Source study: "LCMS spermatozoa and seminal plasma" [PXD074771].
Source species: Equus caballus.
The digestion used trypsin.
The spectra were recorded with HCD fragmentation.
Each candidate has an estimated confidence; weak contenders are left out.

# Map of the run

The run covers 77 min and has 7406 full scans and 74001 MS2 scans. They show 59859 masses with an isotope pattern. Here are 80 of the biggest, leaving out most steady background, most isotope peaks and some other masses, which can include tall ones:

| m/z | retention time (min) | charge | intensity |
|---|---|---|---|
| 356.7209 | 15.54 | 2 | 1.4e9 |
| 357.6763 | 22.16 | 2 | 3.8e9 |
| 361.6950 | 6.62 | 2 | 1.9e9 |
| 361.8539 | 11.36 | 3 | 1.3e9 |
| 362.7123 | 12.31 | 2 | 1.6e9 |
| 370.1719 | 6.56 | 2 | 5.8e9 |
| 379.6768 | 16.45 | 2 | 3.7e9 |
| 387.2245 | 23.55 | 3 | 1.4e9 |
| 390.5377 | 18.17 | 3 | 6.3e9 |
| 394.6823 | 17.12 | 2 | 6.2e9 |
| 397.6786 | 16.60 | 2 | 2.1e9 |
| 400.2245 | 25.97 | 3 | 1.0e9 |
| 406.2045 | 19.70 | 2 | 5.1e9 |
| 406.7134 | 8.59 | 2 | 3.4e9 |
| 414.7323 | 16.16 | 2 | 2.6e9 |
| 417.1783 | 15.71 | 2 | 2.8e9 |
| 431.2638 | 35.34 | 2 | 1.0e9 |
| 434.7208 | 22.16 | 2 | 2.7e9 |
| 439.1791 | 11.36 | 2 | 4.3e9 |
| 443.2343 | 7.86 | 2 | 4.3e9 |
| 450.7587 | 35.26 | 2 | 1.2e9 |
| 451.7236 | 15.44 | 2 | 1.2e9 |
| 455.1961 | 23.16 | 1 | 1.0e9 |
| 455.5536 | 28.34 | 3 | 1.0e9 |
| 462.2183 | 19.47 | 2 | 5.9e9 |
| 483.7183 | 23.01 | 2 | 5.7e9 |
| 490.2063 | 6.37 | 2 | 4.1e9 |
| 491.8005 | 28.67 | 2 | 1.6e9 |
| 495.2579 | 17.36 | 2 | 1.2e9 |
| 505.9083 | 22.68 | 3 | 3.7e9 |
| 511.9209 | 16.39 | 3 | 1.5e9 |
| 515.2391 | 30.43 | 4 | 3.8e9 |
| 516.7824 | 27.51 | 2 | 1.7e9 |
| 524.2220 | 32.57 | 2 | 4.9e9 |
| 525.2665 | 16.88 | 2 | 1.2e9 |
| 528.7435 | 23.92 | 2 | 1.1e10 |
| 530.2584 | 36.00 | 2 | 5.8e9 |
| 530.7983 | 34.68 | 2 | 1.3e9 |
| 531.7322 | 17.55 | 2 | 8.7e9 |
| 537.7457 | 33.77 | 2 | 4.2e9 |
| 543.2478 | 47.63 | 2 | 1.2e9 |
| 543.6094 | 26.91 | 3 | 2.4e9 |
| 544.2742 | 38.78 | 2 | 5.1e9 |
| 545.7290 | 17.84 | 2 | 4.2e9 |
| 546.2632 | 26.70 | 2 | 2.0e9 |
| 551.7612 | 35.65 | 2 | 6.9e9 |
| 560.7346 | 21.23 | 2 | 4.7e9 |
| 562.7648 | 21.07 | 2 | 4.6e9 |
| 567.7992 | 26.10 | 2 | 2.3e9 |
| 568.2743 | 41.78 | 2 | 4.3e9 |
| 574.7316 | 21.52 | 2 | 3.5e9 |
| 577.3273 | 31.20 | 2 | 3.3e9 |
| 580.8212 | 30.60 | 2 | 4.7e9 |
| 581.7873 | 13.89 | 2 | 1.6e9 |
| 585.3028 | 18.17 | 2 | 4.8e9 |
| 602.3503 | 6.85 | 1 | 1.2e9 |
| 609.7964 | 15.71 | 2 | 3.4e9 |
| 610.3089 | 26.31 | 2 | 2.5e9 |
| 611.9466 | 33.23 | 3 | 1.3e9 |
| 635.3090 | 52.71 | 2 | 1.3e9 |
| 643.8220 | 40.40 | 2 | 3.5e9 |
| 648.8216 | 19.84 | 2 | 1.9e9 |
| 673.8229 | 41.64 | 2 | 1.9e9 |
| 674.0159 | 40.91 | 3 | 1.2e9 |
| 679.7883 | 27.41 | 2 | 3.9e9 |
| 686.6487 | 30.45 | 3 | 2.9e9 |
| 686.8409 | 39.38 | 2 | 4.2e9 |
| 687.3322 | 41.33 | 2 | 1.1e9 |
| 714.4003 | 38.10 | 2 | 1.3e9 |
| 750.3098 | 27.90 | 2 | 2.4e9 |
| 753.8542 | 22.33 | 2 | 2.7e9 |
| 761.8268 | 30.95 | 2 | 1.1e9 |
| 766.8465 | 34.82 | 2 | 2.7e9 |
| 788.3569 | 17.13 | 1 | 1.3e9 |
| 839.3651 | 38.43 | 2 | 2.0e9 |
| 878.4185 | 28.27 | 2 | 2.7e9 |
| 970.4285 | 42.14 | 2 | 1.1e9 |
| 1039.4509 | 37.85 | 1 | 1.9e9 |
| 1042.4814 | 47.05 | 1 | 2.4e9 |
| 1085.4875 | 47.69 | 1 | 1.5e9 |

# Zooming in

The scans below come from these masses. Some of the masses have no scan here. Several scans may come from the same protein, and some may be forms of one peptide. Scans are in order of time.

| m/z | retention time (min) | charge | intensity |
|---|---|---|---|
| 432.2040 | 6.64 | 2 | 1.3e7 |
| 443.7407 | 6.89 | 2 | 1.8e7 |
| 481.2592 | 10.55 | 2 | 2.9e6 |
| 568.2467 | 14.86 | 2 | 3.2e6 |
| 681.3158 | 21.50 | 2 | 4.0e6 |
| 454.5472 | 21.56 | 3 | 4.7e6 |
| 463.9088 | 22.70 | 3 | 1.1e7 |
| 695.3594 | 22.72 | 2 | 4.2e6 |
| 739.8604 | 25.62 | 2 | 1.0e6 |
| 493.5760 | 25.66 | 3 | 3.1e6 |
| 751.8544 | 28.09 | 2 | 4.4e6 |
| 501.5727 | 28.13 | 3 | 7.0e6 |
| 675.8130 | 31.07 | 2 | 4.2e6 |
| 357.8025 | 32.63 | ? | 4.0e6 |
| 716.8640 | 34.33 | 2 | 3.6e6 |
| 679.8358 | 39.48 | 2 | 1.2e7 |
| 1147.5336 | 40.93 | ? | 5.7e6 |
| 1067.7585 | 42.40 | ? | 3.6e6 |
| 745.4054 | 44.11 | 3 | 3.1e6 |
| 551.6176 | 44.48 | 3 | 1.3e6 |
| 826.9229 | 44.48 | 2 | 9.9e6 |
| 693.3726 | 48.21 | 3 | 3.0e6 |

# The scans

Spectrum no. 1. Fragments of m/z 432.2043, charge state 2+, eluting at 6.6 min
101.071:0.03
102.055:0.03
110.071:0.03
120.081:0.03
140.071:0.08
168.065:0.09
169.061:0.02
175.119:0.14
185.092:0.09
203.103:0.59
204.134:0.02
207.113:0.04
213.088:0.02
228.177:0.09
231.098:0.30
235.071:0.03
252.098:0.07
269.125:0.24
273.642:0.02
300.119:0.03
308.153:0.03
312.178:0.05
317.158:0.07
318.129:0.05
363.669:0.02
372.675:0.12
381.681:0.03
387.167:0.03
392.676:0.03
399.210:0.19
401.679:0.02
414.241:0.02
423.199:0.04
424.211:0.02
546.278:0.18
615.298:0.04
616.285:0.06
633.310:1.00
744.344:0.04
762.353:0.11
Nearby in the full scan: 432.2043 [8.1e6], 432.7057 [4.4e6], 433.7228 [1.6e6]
Fragment ions: [(175.119, "y1"), (312.178, "y2"), (399.210, "y3"), (546.278, "y4"), (273.642, "y4^2"), (633.310, "y5"), (317.158, "y5^2"), (762.353, "y6"), (381.681, "y6^2"), (231.098, "b2"), (318.129, "b3"), (615.298, "y5-H2O"), (616.285, "y5-NH3"), (308.153, "y5-H2O^2"), (744.344, "y6-H2O"), (372.675, "y6-H2O^2"), (213.088, "b2-H2O"), (300.119, "b3-H2O"), (203.103, "a2"), (423.199, "precursor-H2O^2"), (102.055, "imm E"), (110.071, "imm H"), (120.081, "imm F")]
Proposed sequence: TESFSHR
Posterior probability: 99%
From: Mucin 15, cell surface associated (MUC15, F6SFY3)

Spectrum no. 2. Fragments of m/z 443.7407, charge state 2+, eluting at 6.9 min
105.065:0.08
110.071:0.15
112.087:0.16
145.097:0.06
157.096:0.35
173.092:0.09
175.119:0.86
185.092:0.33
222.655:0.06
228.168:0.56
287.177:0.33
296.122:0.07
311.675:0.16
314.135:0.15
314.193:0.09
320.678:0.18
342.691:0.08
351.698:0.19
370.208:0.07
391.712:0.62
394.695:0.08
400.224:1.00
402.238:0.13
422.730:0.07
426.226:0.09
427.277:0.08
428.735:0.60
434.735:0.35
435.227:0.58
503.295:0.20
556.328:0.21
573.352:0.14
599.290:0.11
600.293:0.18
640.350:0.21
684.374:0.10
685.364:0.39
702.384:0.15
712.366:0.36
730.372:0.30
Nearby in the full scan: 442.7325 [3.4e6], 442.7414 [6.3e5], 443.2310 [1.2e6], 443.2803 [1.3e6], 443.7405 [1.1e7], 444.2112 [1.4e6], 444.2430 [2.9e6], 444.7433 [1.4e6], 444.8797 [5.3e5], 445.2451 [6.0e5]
Fragment ions: [(175.119, "y1"), (573.352, "y4"), (287.177, "y4^2"), (702.384, "y5"), (351.698, "y5^2"), (400.224, "y6^2"), (185.092, "b2"), (314.135, "b3"), (712.366, "b6"), (314.193, "y2-NH3"), (427.277, "y3-NH3"), (556.328, "y4-NH3"), (684.374, "y5-H2O"), (685.364, "y5-NH3"), (342.691, "y5-H2O^2"), (391.712, "y6-NH3^2"), (296.122, "b3-H2O"), (157.096, "a2"), (434.735, "precursor-H2O^2"), (435.227, "precursor-NH3^2"), (112.087, "imm R-NH3")]
Proposed sequence: SPEEIRR
Posterior probability: 80%
Could also be: another sequence or form, 20%
From: Annexin (ANXA4, F6S9R7), if the peptide is right

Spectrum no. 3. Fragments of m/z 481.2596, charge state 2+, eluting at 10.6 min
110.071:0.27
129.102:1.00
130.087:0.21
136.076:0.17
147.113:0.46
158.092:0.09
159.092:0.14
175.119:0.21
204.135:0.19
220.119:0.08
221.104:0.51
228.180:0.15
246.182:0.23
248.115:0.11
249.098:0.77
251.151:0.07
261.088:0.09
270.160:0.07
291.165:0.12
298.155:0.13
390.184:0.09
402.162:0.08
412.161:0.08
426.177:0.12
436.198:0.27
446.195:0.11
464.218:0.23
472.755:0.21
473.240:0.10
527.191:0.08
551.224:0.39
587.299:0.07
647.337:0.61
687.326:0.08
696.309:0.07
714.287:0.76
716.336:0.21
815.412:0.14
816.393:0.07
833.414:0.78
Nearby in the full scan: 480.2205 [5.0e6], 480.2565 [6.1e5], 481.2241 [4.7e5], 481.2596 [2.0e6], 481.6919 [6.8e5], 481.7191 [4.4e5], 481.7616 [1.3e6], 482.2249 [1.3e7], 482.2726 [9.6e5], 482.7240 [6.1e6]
Fragment ions: [(147.113, "y1"), (246.182, "y2"), (647.337, "y6"), (833.414, "y7"), (587.299, "b5"), (716.336, "b6"), (815.412, "b7"), (129.102, "y1-H2O"), (130.087, "y1-NH3"), (816.393, "y7-NH3"), (298.155, "b2-NH3"), (402.162, "internal GTNE"), (159.092, "imm W")]
Proposed sequence: KWGTNEVK
Posterior probability: 99%
From: Annexin (ANXA4, F6S9R7)

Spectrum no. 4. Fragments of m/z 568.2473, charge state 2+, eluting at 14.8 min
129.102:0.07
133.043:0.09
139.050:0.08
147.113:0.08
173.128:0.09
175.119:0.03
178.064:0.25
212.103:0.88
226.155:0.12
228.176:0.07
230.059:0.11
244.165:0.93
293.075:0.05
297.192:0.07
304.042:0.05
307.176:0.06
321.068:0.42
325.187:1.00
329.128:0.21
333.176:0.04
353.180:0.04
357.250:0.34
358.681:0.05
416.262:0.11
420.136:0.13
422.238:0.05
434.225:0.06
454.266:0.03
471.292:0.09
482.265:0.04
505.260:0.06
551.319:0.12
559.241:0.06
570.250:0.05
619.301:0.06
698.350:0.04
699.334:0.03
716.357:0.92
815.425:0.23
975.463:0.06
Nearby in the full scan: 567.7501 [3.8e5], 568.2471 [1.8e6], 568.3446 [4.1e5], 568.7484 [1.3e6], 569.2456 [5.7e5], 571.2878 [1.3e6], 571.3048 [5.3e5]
Fragment ions: [(147.113, "y1"), (333.176, "y3"), (434.225, "y4"), (505.260, "y5"), (619.301, "y6"), (716.357, "y7"), (358.681, "y7^2"), (815.425, "y8"), (975.463, "y9"), (321.068, "b2"), (420.136, "b3"), (129.102, "y1-H2O"), (698.350, "y7-H2O"), (699.334, "y7-NH3"), (133.043, "a1"), (293.075, "a2"), (559.241, "precursor-H2O^2"), (570.250, "internal PNATGE")]
Proposed sequence: C(+57.02)C(+57.02)VPNATGEK
Posterior probability: 99%
From: Beta-defensin-like domain-containing protein (LOC100629426, A0A3Q2I2K9)

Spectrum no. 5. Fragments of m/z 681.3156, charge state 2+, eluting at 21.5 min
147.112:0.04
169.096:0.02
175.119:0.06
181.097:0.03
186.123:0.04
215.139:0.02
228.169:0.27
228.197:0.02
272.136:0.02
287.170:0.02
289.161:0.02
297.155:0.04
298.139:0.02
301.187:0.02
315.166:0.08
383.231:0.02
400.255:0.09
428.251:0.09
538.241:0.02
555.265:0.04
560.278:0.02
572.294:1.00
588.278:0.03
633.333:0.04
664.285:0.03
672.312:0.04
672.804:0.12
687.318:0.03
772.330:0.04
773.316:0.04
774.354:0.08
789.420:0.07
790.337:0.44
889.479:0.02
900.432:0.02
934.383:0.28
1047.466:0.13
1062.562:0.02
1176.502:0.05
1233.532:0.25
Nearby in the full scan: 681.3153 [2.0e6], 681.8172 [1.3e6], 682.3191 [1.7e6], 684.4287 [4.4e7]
Fragment ions: [(175.119, "y1"), (289.161, "y2"), (572.294, "y4"), (687.318, "y5"), (774.354, "y6"), (934.383, "y7"), (1047.466, "y8"), (1176.502, "y9"), (1233.532, "y10"), (186.123, "b2"), (315.166, "b3"), (428.251, "b4"), (588.278, "b5"), (790.337, "b7"), (272.136, "y2-NH3"), (555.265, "y4-NH3"), (169.096, "b2-NH3"), (297.155, "b3-H2O"), (298.139, "b3-NH3"), (772.330, "b7-H2O"), (773.316, "b7-NH3"), (287.170, "a3"), (400.255, "a4"), (672.312, "precursor-H2O^2"), (672.804, "precursor-NH3^2")]
Proposed sequence: KGEIC(+57.02)SDPWNR
Posterior probability: 99%
From: Beta-defensin-like domain-containing protein (LOC100629426, A0A3Q2I2K9)

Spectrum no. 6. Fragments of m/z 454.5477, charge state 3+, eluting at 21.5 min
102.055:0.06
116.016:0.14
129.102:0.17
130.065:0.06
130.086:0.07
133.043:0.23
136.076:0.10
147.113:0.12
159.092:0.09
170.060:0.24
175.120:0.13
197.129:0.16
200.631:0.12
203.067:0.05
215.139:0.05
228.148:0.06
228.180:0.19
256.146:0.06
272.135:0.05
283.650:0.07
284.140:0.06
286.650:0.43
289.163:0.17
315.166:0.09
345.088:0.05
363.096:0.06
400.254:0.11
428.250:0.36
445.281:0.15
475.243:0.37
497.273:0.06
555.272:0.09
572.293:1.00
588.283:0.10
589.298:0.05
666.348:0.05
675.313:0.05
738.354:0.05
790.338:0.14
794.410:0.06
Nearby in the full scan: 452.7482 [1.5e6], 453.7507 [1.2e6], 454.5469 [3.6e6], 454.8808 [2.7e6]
The same neutral mass as scan 5, in a different charge state and at about the same time. Shared peaks include scan 5's b3, b4, b5, b7, y1, y2 and y4.
Fragment ions: [(175.120, "y1"), (289.163, "y2"), (475.243, "y3"), (572.293, "y4"), (286.650, "y4^2"), (315.166, "b3"), (428.250, "b4"), (588.283, "b5"), (675.313, "b6"), (790.338, "b7"), (272.135, "y2-NH3"), (555.272, "y4-NH3"), (400.254, "a4"), (203.067, "internal SD"), (256.146, "internal PW-CO"), (284.140, "internal PW"), (345.088, "internal C(+57.02)SD-H2O"), (363.096, "internal C(+57.02)SD"), (102.055, "imm E"), (133.043, "imm C(cam)"), (159.092, "imm W")]
Proposed sequence: KGEIC(+57.02)SDPWNR
Posterior probability: 99%
From: Beta-defensin-like domain-containing protein (LOC100629426, A0A3Q2I2K9)

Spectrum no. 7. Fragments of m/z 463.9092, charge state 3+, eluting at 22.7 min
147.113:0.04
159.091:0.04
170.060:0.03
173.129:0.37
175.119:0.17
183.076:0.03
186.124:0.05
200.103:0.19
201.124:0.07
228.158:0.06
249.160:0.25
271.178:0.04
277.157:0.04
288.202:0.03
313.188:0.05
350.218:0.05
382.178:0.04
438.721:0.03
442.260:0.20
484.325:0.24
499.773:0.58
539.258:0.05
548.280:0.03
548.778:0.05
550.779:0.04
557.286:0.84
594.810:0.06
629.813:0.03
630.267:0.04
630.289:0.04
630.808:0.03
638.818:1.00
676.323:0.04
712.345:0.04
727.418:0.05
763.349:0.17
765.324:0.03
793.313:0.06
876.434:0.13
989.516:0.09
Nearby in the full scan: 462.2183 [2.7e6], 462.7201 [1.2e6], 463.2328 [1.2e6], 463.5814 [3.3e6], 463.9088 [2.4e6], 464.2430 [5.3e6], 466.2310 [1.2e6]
Fragment ions: [(175.119, "y1"), (288.202, "y2"), (484.325, "y4"), (442.260, "y7^2"), (499.773, "y8^2"), (557.286, "y9^2"), (638.818, "y10^2"), (277.157, "b2"), (271.178, "y2-NH3"), (548.280, "y9-H2O^2"), (548.778, "y9-NH3^2"), (629.813, "y10-H2O^2"), (249.160, "a2")]
Proposed sequence: LYDDRNEPVLR
Posterior probability: 99%
From: Mucin 15, cell surface associated (MUC15, F6SFY3)
Looks chimeric with: TVAQIISHNSYR, 3+, precursor 463.58. Ions: b2 201.124, y4 539.258, y6 763.349, y7 876.434, y8 989.516

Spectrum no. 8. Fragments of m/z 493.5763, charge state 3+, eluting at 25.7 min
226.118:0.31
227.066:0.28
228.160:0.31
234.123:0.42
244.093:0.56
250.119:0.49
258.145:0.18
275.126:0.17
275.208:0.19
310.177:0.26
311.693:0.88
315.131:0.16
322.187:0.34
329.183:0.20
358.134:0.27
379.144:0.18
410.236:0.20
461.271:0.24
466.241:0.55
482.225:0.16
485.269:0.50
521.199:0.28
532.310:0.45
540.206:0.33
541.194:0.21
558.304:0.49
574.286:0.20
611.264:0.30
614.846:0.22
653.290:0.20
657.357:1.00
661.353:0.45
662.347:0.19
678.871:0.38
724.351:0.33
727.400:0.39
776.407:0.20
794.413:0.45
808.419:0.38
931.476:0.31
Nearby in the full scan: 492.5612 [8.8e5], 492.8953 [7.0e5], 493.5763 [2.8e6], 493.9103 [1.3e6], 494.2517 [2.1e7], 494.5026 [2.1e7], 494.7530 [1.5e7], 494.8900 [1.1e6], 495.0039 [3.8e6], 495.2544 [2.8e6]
Fragment ions: [(275.208, "y2"), (461.271, "y4"), (532.310, "y5"), (661.353, "y6"), (808.419, "y7"), (244.093, "b2"), (315.131, "b3"), (258.145, "y5-NH3^2"), (574.286, "y10-NH3^2"), (227.066, "b2-NH3"), (540.206, "b5-H2O"), (541.194, "b5-NH3"), (653.290, "b6-H2O")]
Proposed sequence: QDAQDLFEAGEKK
Posterior probability: 99%
From: Annexin (ANXA4, F6S9R7)
Looks chimeric with: DQNYPGAIAIHHPNVAEK, 4+, precursor 494.25. Ions: b3 358.134, b4 521.199, y6 657.357, y7 794.413, y8 931.476

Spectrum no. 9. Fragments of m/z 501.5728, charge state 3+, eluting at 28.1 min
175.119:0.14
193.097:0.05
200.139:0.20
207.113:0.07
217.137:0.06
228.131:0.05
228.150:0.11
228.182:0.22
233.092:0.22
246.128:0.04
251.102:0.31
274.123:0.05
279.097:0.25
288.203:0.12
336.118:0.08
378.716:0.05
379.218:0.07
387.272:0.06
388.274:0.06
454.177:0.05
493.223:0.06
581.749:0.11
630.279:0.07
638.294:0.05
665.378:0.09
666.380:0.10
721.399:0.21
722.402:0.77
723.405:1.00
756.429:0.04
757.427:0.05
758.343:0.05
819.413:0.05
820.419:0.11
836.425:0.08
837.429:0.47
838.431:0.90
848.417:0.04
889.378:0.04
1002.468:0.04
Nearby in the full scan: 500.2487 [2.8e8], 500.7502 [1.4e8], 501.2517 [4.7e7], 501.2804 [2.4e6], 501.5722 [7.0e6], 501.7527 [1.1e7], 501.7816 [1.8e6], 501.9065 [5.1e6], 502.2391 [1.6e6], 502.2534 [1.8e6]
Fragment ions: [(175.119, "y1"), (493.223, "y4"), (630.279, "y5"), (758.343, "y6"), (889.378, "y7"), (1002.468, "y8"), (581.749, "y9^2"), (638.294, "y10^2"), (228.131, "b2"), (200.139, "a2")]
Proposed sequence: NIIC(+57.02)LMQHGTC(+57.02)R
Posterior probability: 90%
From: Beta-defensin-like domain-containing protein (LOC100629426, A0A3Q2I2K9)
Looks chimeric with: YDGYNVLR, 2+, precursor 500.25. Ions: b2 279.097, y2 288.203, b3 336.118, y3 387.272, y6 721.399, y7 836.425

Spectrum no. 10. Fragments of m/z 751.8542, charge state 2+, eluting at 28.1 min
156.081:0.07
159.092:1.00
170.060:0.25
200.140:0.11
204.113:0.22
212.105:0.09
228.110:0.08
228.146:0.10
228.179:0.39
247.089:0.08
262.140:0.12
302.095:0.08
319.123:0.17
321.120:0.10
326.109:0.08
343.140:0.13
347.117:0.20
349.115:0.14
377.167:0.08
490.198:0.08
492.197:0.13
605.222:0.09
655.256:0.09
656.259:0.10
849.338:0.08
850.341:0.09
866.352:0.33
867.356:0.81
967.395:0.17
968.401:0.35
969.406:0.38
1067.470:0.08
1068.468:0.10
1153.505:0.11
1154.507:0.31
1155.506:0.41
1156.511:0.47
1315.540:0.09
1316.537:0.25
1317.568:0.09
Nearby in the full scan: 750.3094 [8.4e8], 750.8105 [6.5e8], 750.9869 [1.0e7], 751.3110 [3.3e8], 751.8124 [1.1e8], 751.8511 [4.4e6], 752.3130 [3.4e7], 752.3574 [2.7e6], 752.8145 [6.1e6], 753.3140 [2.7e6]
Fragment ions: [(200.140, "a2")]
Proposed sequence: NIIC(+57.02)LMQHGTC(+57.02)R
Posterior probability: 60%
Could also be: another sequence or form, 40%
From: Beta-defensin-like domain-containing protein (LOC100629426, A0A3Q2I2K9), if the peptide is right
Looks chimeric with: WC(+57.02)SVTPNYDDDK, 2+, precursor 750.31. Ions: y2 262.140, b2 347.117, y3 377.167, y4 492.197, y5 655.256, y7 866.352, y8 967.395, y10 1153.505

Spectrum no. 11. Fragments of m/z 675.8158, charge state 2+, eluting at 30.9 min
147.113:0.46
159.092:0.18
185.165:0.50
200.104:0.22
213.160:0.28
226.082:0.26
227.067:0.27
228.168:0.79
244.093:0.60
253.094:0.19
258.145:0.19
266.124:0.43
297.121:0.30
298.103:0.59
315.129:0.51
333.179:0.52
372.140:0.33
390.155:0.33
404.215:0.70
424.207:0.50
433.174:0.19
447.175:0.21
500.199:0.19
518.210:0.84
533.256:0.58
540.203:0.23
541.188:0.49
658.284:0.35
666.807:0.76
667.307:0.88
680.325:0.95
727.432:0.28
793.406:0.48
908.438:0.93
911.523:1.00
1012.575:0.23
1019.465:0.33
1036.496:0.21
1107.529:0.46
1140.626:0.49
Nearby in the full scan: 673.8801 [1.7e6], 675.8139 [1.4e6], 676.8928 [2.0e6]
Compared with scan 8, this peptide measures about 128.09 Da lighter. The peaks in common include scan 8's b2 and b3. Shifted by that mass: that scan's y2 to 147.113 (y1 here), y4 to 333.179 (y3 here), y5 to 404.215 (y4 here), y6 to 533.256 (y5 here), y7 to 680.325 (y6 here).
Fragment ions: [(147.113, "y1"), (333.179, "y3"), (404.215, "y4"), (533.256, "y5"), (680.325, "y6"), (793.406, "y7"), (908.438, "y8"), (1036.496, "y9"), (1107.529, "y10"), (244.093, "b2"), (315.129, "b3"), (258.145, "y2-H2O"), (1019.465, "y9-NH3"), (226.082, "b2-H2O"), (227.067, "b2-NH3"), (297.121, "b3-H2O"), (298.103, "b3-NH3"), (540.203, "b5-H2O"), (541.188, "b5-NH3"), (666.807, "precursor-H2O^2"), (667.307, "precursor-NH3^2"), (200.104, "internal AQ")]
Proposed sequence: QDAQDLFEAGEK
Posterior probability: 99%
From: Annexin (ANXA4, F6S9R7)

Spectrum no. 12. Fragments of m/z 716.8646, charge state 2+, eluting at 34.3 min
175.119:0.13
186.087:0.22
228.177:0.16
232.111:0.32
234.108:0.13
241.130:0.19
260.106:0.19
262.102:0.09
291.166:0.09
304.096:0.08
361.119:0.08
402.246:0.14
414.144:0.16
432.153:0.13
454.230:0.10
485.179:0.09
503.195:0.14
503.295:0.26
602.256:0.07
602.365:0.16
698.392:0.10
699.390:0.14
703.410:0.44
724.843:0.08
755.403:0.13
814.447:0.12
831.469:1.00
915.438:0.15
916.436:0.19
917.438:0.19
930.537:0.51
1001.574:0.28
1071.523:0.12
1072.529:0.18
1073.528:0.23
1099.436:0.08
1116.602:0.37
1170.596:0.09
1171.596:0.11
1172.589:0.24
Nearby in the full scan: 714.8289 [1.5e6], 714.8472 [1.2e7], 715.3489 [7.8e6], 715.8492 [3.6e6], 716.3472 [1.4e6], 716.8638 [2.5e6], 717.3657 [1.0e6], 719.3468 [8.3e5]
Fragment ions: [(175.119, "y1"), (402.246, "y4"), (503.295, "y5"), (602.365, "y6"), (703.410, "y7"), (831.469, "y8"), (930.537, "y9"), (1001.574, "y10"), (1116.602, "y11"), (186.087, "b3"), (432.153, "b5"), (503.195, "b6"), (602.256, "b7"), (814.447, "y8-NH3"), (414.144, "b5-H2O"), (485.179, "b6-H2O"), (304.096, "internal GMD"), (361.119, "internal GGMD")]
Proposed sequence: AGGMDAVQTVTGGLR
Posterior probability: 99%
From: EH domain containing 4 (EHD4, F6SZJ2)

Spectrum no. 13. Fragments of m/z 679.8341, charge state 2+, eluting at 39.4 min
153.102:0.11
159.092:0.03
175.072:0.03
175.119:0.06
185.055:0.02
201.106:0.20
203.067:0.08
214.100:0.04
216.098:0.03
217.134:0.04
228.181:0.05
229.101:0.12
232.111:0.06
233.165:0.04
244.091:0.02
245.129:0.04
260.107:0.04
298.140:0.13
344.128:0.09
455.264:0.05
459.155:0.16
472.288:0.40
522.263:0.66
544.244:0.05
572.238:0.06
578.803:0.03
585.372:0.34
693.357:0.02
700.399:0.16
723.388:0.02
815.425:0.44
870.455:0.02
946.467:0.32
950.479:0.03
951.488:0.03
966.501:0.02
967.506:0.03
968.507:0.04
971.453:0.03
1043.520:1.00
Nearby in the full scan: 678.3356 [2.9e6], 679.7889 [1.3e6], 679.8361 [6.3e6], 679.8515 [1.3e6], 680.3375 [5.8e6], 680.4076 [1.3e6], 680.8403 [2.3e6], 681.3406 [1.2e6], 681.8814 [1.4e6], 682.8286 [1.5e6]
Fragment ions: [(175.119, "y1"), (472.288, "y4"), (585.372, "y5"), (700.399, "y6"), (815.425, "y7"), (946.467, "y8"), (1043.520, "y9"), (522.263, "y9^2"), (578.803, "y10^2"), (203.067, "b2"), (544.244, "b5"), (455.264, "y4-NH3"), (185.055, "b2-H2O"), (298.140, "b3-H2O"), (175.072, "a2"), (201.106, "internal PM-CO"), (229.101, "internal PM"), (344.128, "internal PMD"), (459.155, "internal PMDD"), (572.238, "internal PMDDI")]
Proposed sequence: DSIPMDDIPSLR
Posterior probability: 99%
From: Mucin 15, cell surface associated (MUC15, F6SFY3)

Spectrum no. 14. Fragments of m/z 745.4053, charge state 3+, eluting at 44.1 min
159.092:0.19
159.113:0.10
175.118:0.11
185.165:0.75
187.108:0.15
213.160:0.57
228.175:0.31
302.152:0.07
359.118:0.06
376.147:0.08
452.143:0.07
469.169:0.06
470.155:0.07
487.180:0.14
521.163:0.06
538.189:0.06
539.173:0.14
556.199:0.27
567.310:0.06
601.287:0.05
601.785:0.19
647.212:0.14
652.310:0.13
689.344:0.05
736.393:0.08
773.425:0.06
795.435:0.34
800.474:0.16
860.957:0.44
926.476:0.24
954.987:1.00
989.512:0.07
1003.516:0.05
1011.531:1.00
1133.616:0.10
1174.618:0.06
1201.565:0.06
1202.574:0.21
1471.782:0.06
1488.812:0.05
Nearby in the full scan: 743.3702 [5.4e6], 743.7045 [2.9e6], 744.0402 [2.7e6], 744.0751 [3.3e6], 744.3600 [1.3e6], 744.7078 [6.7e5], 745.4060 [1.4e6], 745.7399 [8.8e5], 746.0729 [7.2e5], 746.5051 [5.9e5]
Fragment ions: [(175.118, "y1"), (800.474, "y6"), (1488.812, "y12"), (795.435, "y13^2"), (860.957, "y14^2"), (926.476, "y15^2"), (954.987, "y16^2"), (1011.531, "y17^2"), (213.160, "b2"), (1174.618, "y9-NH3"), (1471.782, "y12-NH3"), (736.393, "y12-NH3^2"), (185.165, "a2"), (302.152, "internal LGM")]
Proposed sequence: VILGMMTPTVLYDVQELRR
Posterior probability: 90%
From: Annexin (ANXA4, F6S9R7)

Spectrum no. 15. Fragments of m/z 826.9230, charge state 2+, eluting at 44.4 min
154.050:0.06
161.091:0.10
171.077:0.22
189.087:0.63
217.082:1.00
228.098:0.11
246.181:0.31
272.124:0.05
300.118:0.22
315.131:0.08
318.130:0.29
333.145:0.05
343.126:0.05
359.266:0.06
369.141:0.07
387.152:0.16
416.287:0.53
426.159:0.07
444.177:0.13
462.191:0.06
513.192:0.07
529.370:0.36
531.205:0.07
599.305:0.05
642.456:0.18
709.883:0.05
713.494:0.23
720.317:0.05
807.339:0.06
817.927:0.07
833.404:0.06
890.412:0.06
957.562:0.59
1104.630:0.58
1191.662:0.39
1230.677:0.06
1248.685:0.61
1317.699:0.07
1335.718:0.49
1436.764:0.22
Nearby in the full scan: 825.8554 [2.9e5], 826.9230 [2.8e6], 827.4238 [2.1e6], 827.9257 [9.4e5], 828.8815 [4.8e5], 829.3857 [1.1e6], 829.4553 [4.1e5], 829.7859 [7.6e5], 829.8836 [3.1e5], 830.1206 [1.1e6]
Fragment ions: [(246.181, "y2"), (359.266, "y3"), (416.287, "y4"), (529.370, "y5"), (642.456, "y6"), (713.494, "y7"), (957.562, "y9"), (1104.630, "y10"), (1191.662, "y11"), (1248.685, "y12"), (1335.718, "y13"), (1436.764, "y14"), (217.082, "b2"), (318.130, "b3"), (1230.677, "y12-H2O"), (1317.699, "y13-H2O"), (709.883, "y14-H2O^2"), (300.118, "b3-H2O"), (387.152, "b4-H2O"), (444.177, "b5-H2O"), (531.205, "b6-H2O"), (189.087, "a2")]
Proposed sequence: SETSGSFEDALLGIVK
Posterior probability: 99%
From: Annexin (ANXA4, F6S9R7)

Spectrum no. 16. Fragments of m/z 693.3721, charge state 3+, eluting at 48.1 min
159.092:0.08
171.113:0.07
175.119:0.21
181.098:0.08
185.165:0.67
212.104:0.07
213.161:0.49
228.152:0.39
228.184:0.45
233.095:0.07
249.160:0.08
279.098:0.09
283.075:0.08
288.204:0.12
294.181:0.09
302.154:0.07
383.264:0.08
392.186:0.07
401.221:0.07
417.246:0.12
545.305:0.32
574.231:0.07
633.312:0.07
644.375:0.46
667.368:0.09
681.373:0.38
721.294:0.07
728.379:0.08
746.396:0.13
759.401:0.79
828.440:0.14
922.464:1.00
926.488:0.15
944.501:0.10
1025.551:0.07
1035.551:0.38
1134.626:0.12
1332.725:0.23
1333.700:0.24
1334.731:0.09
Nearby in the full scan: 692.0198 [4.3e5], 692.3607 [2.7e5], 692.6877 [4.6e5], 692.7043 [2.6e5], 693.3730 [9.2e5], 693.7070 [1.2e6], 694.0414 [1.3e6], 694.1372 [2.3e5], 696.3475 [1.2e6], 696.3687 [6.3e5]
Compared with scan 14, this peptide measures about 156.10 Da lighter. Shared peaks include scan 14's b2 and y1. Moved by the same mass: scan 14's y6 to 644.375 (y5 here), y12 to 1332.725 (y11 here).
Fragment ions: [(175.119, "y1"), (288.204, "y2"), (417.246, "y3"), (545.305, "y4"), (644.375, "y5"), (759.401, "y6"), (922.464, "y7"), (1035.551, "y8"), (1134.626, "y9"), (1332.725, "y11"), (213.161, "b2"), (383.264, "b4"), (746.396, "b7"), (944.501, "b9"), (728.379, "b7-H2O"), (926.488, "b9-H2O"), (1025.551, "b10-H2O"), (185.165, "a2"), (171.113, "internal LG"), (233.095, "internal MT"), (279.098, "internal YD"), (302.154, "internal LGM"), (392.186, "internal LYD")]
Proposed sequence: VILGMMTPTVLYDVQELR
Posterior probability: 99%
From: Annexin (ANXA4, F6S9R7)

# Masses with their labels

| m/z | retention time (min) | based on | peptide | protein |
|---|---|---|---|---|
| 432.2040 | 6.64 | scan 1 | TESFSHR | MUC15 |
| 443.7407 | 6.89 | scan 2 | SPEEIRR (uncertain) | ANXA4, if the peptide is right |
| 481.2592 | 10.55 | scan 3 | KWGTNEVK | ANXA4 |
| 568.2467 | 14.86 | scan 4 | C(+57.02)C(+57.02)VPNATGEK | Beta-defensin-like domain-containing protein (A0A3Q2I2K9) |
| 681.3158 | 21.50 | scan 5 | KGEIC(+57.02)SDPWNR | Beta-defensin-like domain-containing protein (A0A3Q2I2K9) |
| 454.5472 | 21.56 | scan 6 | KGEIC(+57.02)SDPWNR | Beta-defensin-like domain-containing protein (A0A3Q2I2K9) |
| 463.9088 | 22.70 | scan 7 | LYDDRNEPVLR | MUC15 |
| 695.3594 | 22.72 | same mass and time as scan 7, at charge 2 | LYDDRNEPVLR | MUC15 |
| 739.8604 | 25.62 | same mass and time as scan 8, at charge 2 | QDAQDLFEAGEKK | ANXA4 |
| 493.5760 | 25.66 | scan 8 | QDAQDLFEAGEKK | ANXA4 |
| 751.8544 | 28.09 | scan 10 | NIIC(+57.02)LMQHGTC(+57.02)R (uncertain) | Beta-defensin-like domain-containing protein (A0A3Q2I2K9), if the peptide is right |
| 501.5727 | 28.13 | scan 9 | NIIC(+57.02)LMQHGTC(+57.02)R | Beta-defensin-like domain-containing protein (A0A3Q2I2K9) |
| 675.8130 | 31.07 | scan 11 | QDAQDLFEAGEK | ANXA4 |
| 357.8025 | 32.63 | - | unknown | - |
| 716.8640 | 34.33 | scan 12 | AGGMDAVQTVTGGLR | EHD4 |
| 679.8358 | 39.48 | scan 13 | DSIPMDDIPSLR | MUC15 |
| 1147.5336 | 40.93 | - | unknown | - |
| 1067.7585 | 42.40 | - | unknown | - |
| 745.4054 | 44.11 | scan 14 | VILGMMTPTVLYDVQELRR | ANXA4 |
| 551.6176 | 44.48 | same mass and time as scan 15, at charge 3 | SETSGSFEDALLGIVK | ANXA4 |
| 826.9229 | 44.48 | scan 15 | SETSGSFEDALLGIVK | ANXA4 |
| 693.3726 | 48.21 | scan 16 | VILGMMTPTVLYDVQELR | ANXA4 |

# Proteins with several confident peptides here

- Scans 1, 7 and 13: 3 peptides of Mucin 15, cell surface associated (MUC15, F6SFY3). These scans cover residues 282-288, 290-300 and 336-347 of its 350 residues.
- Scans 3, 8, 11, 14, 15 and 16: 6 peptides of Annexin (ANXA4, F6S9R7). These scans cover residues 81-99, 175-194 and 228-243 of its 321 residues. Scan 2 may belong here too.
- Scans 4, 5, 6 and 9: 3 peptides of Beta-defensin-like domain-containing protein (LOC100629426, A0A3Q2I2K9). These scans cover residues 27-38 and 48-68 of its 80 residues. Scan 10 may belong here too.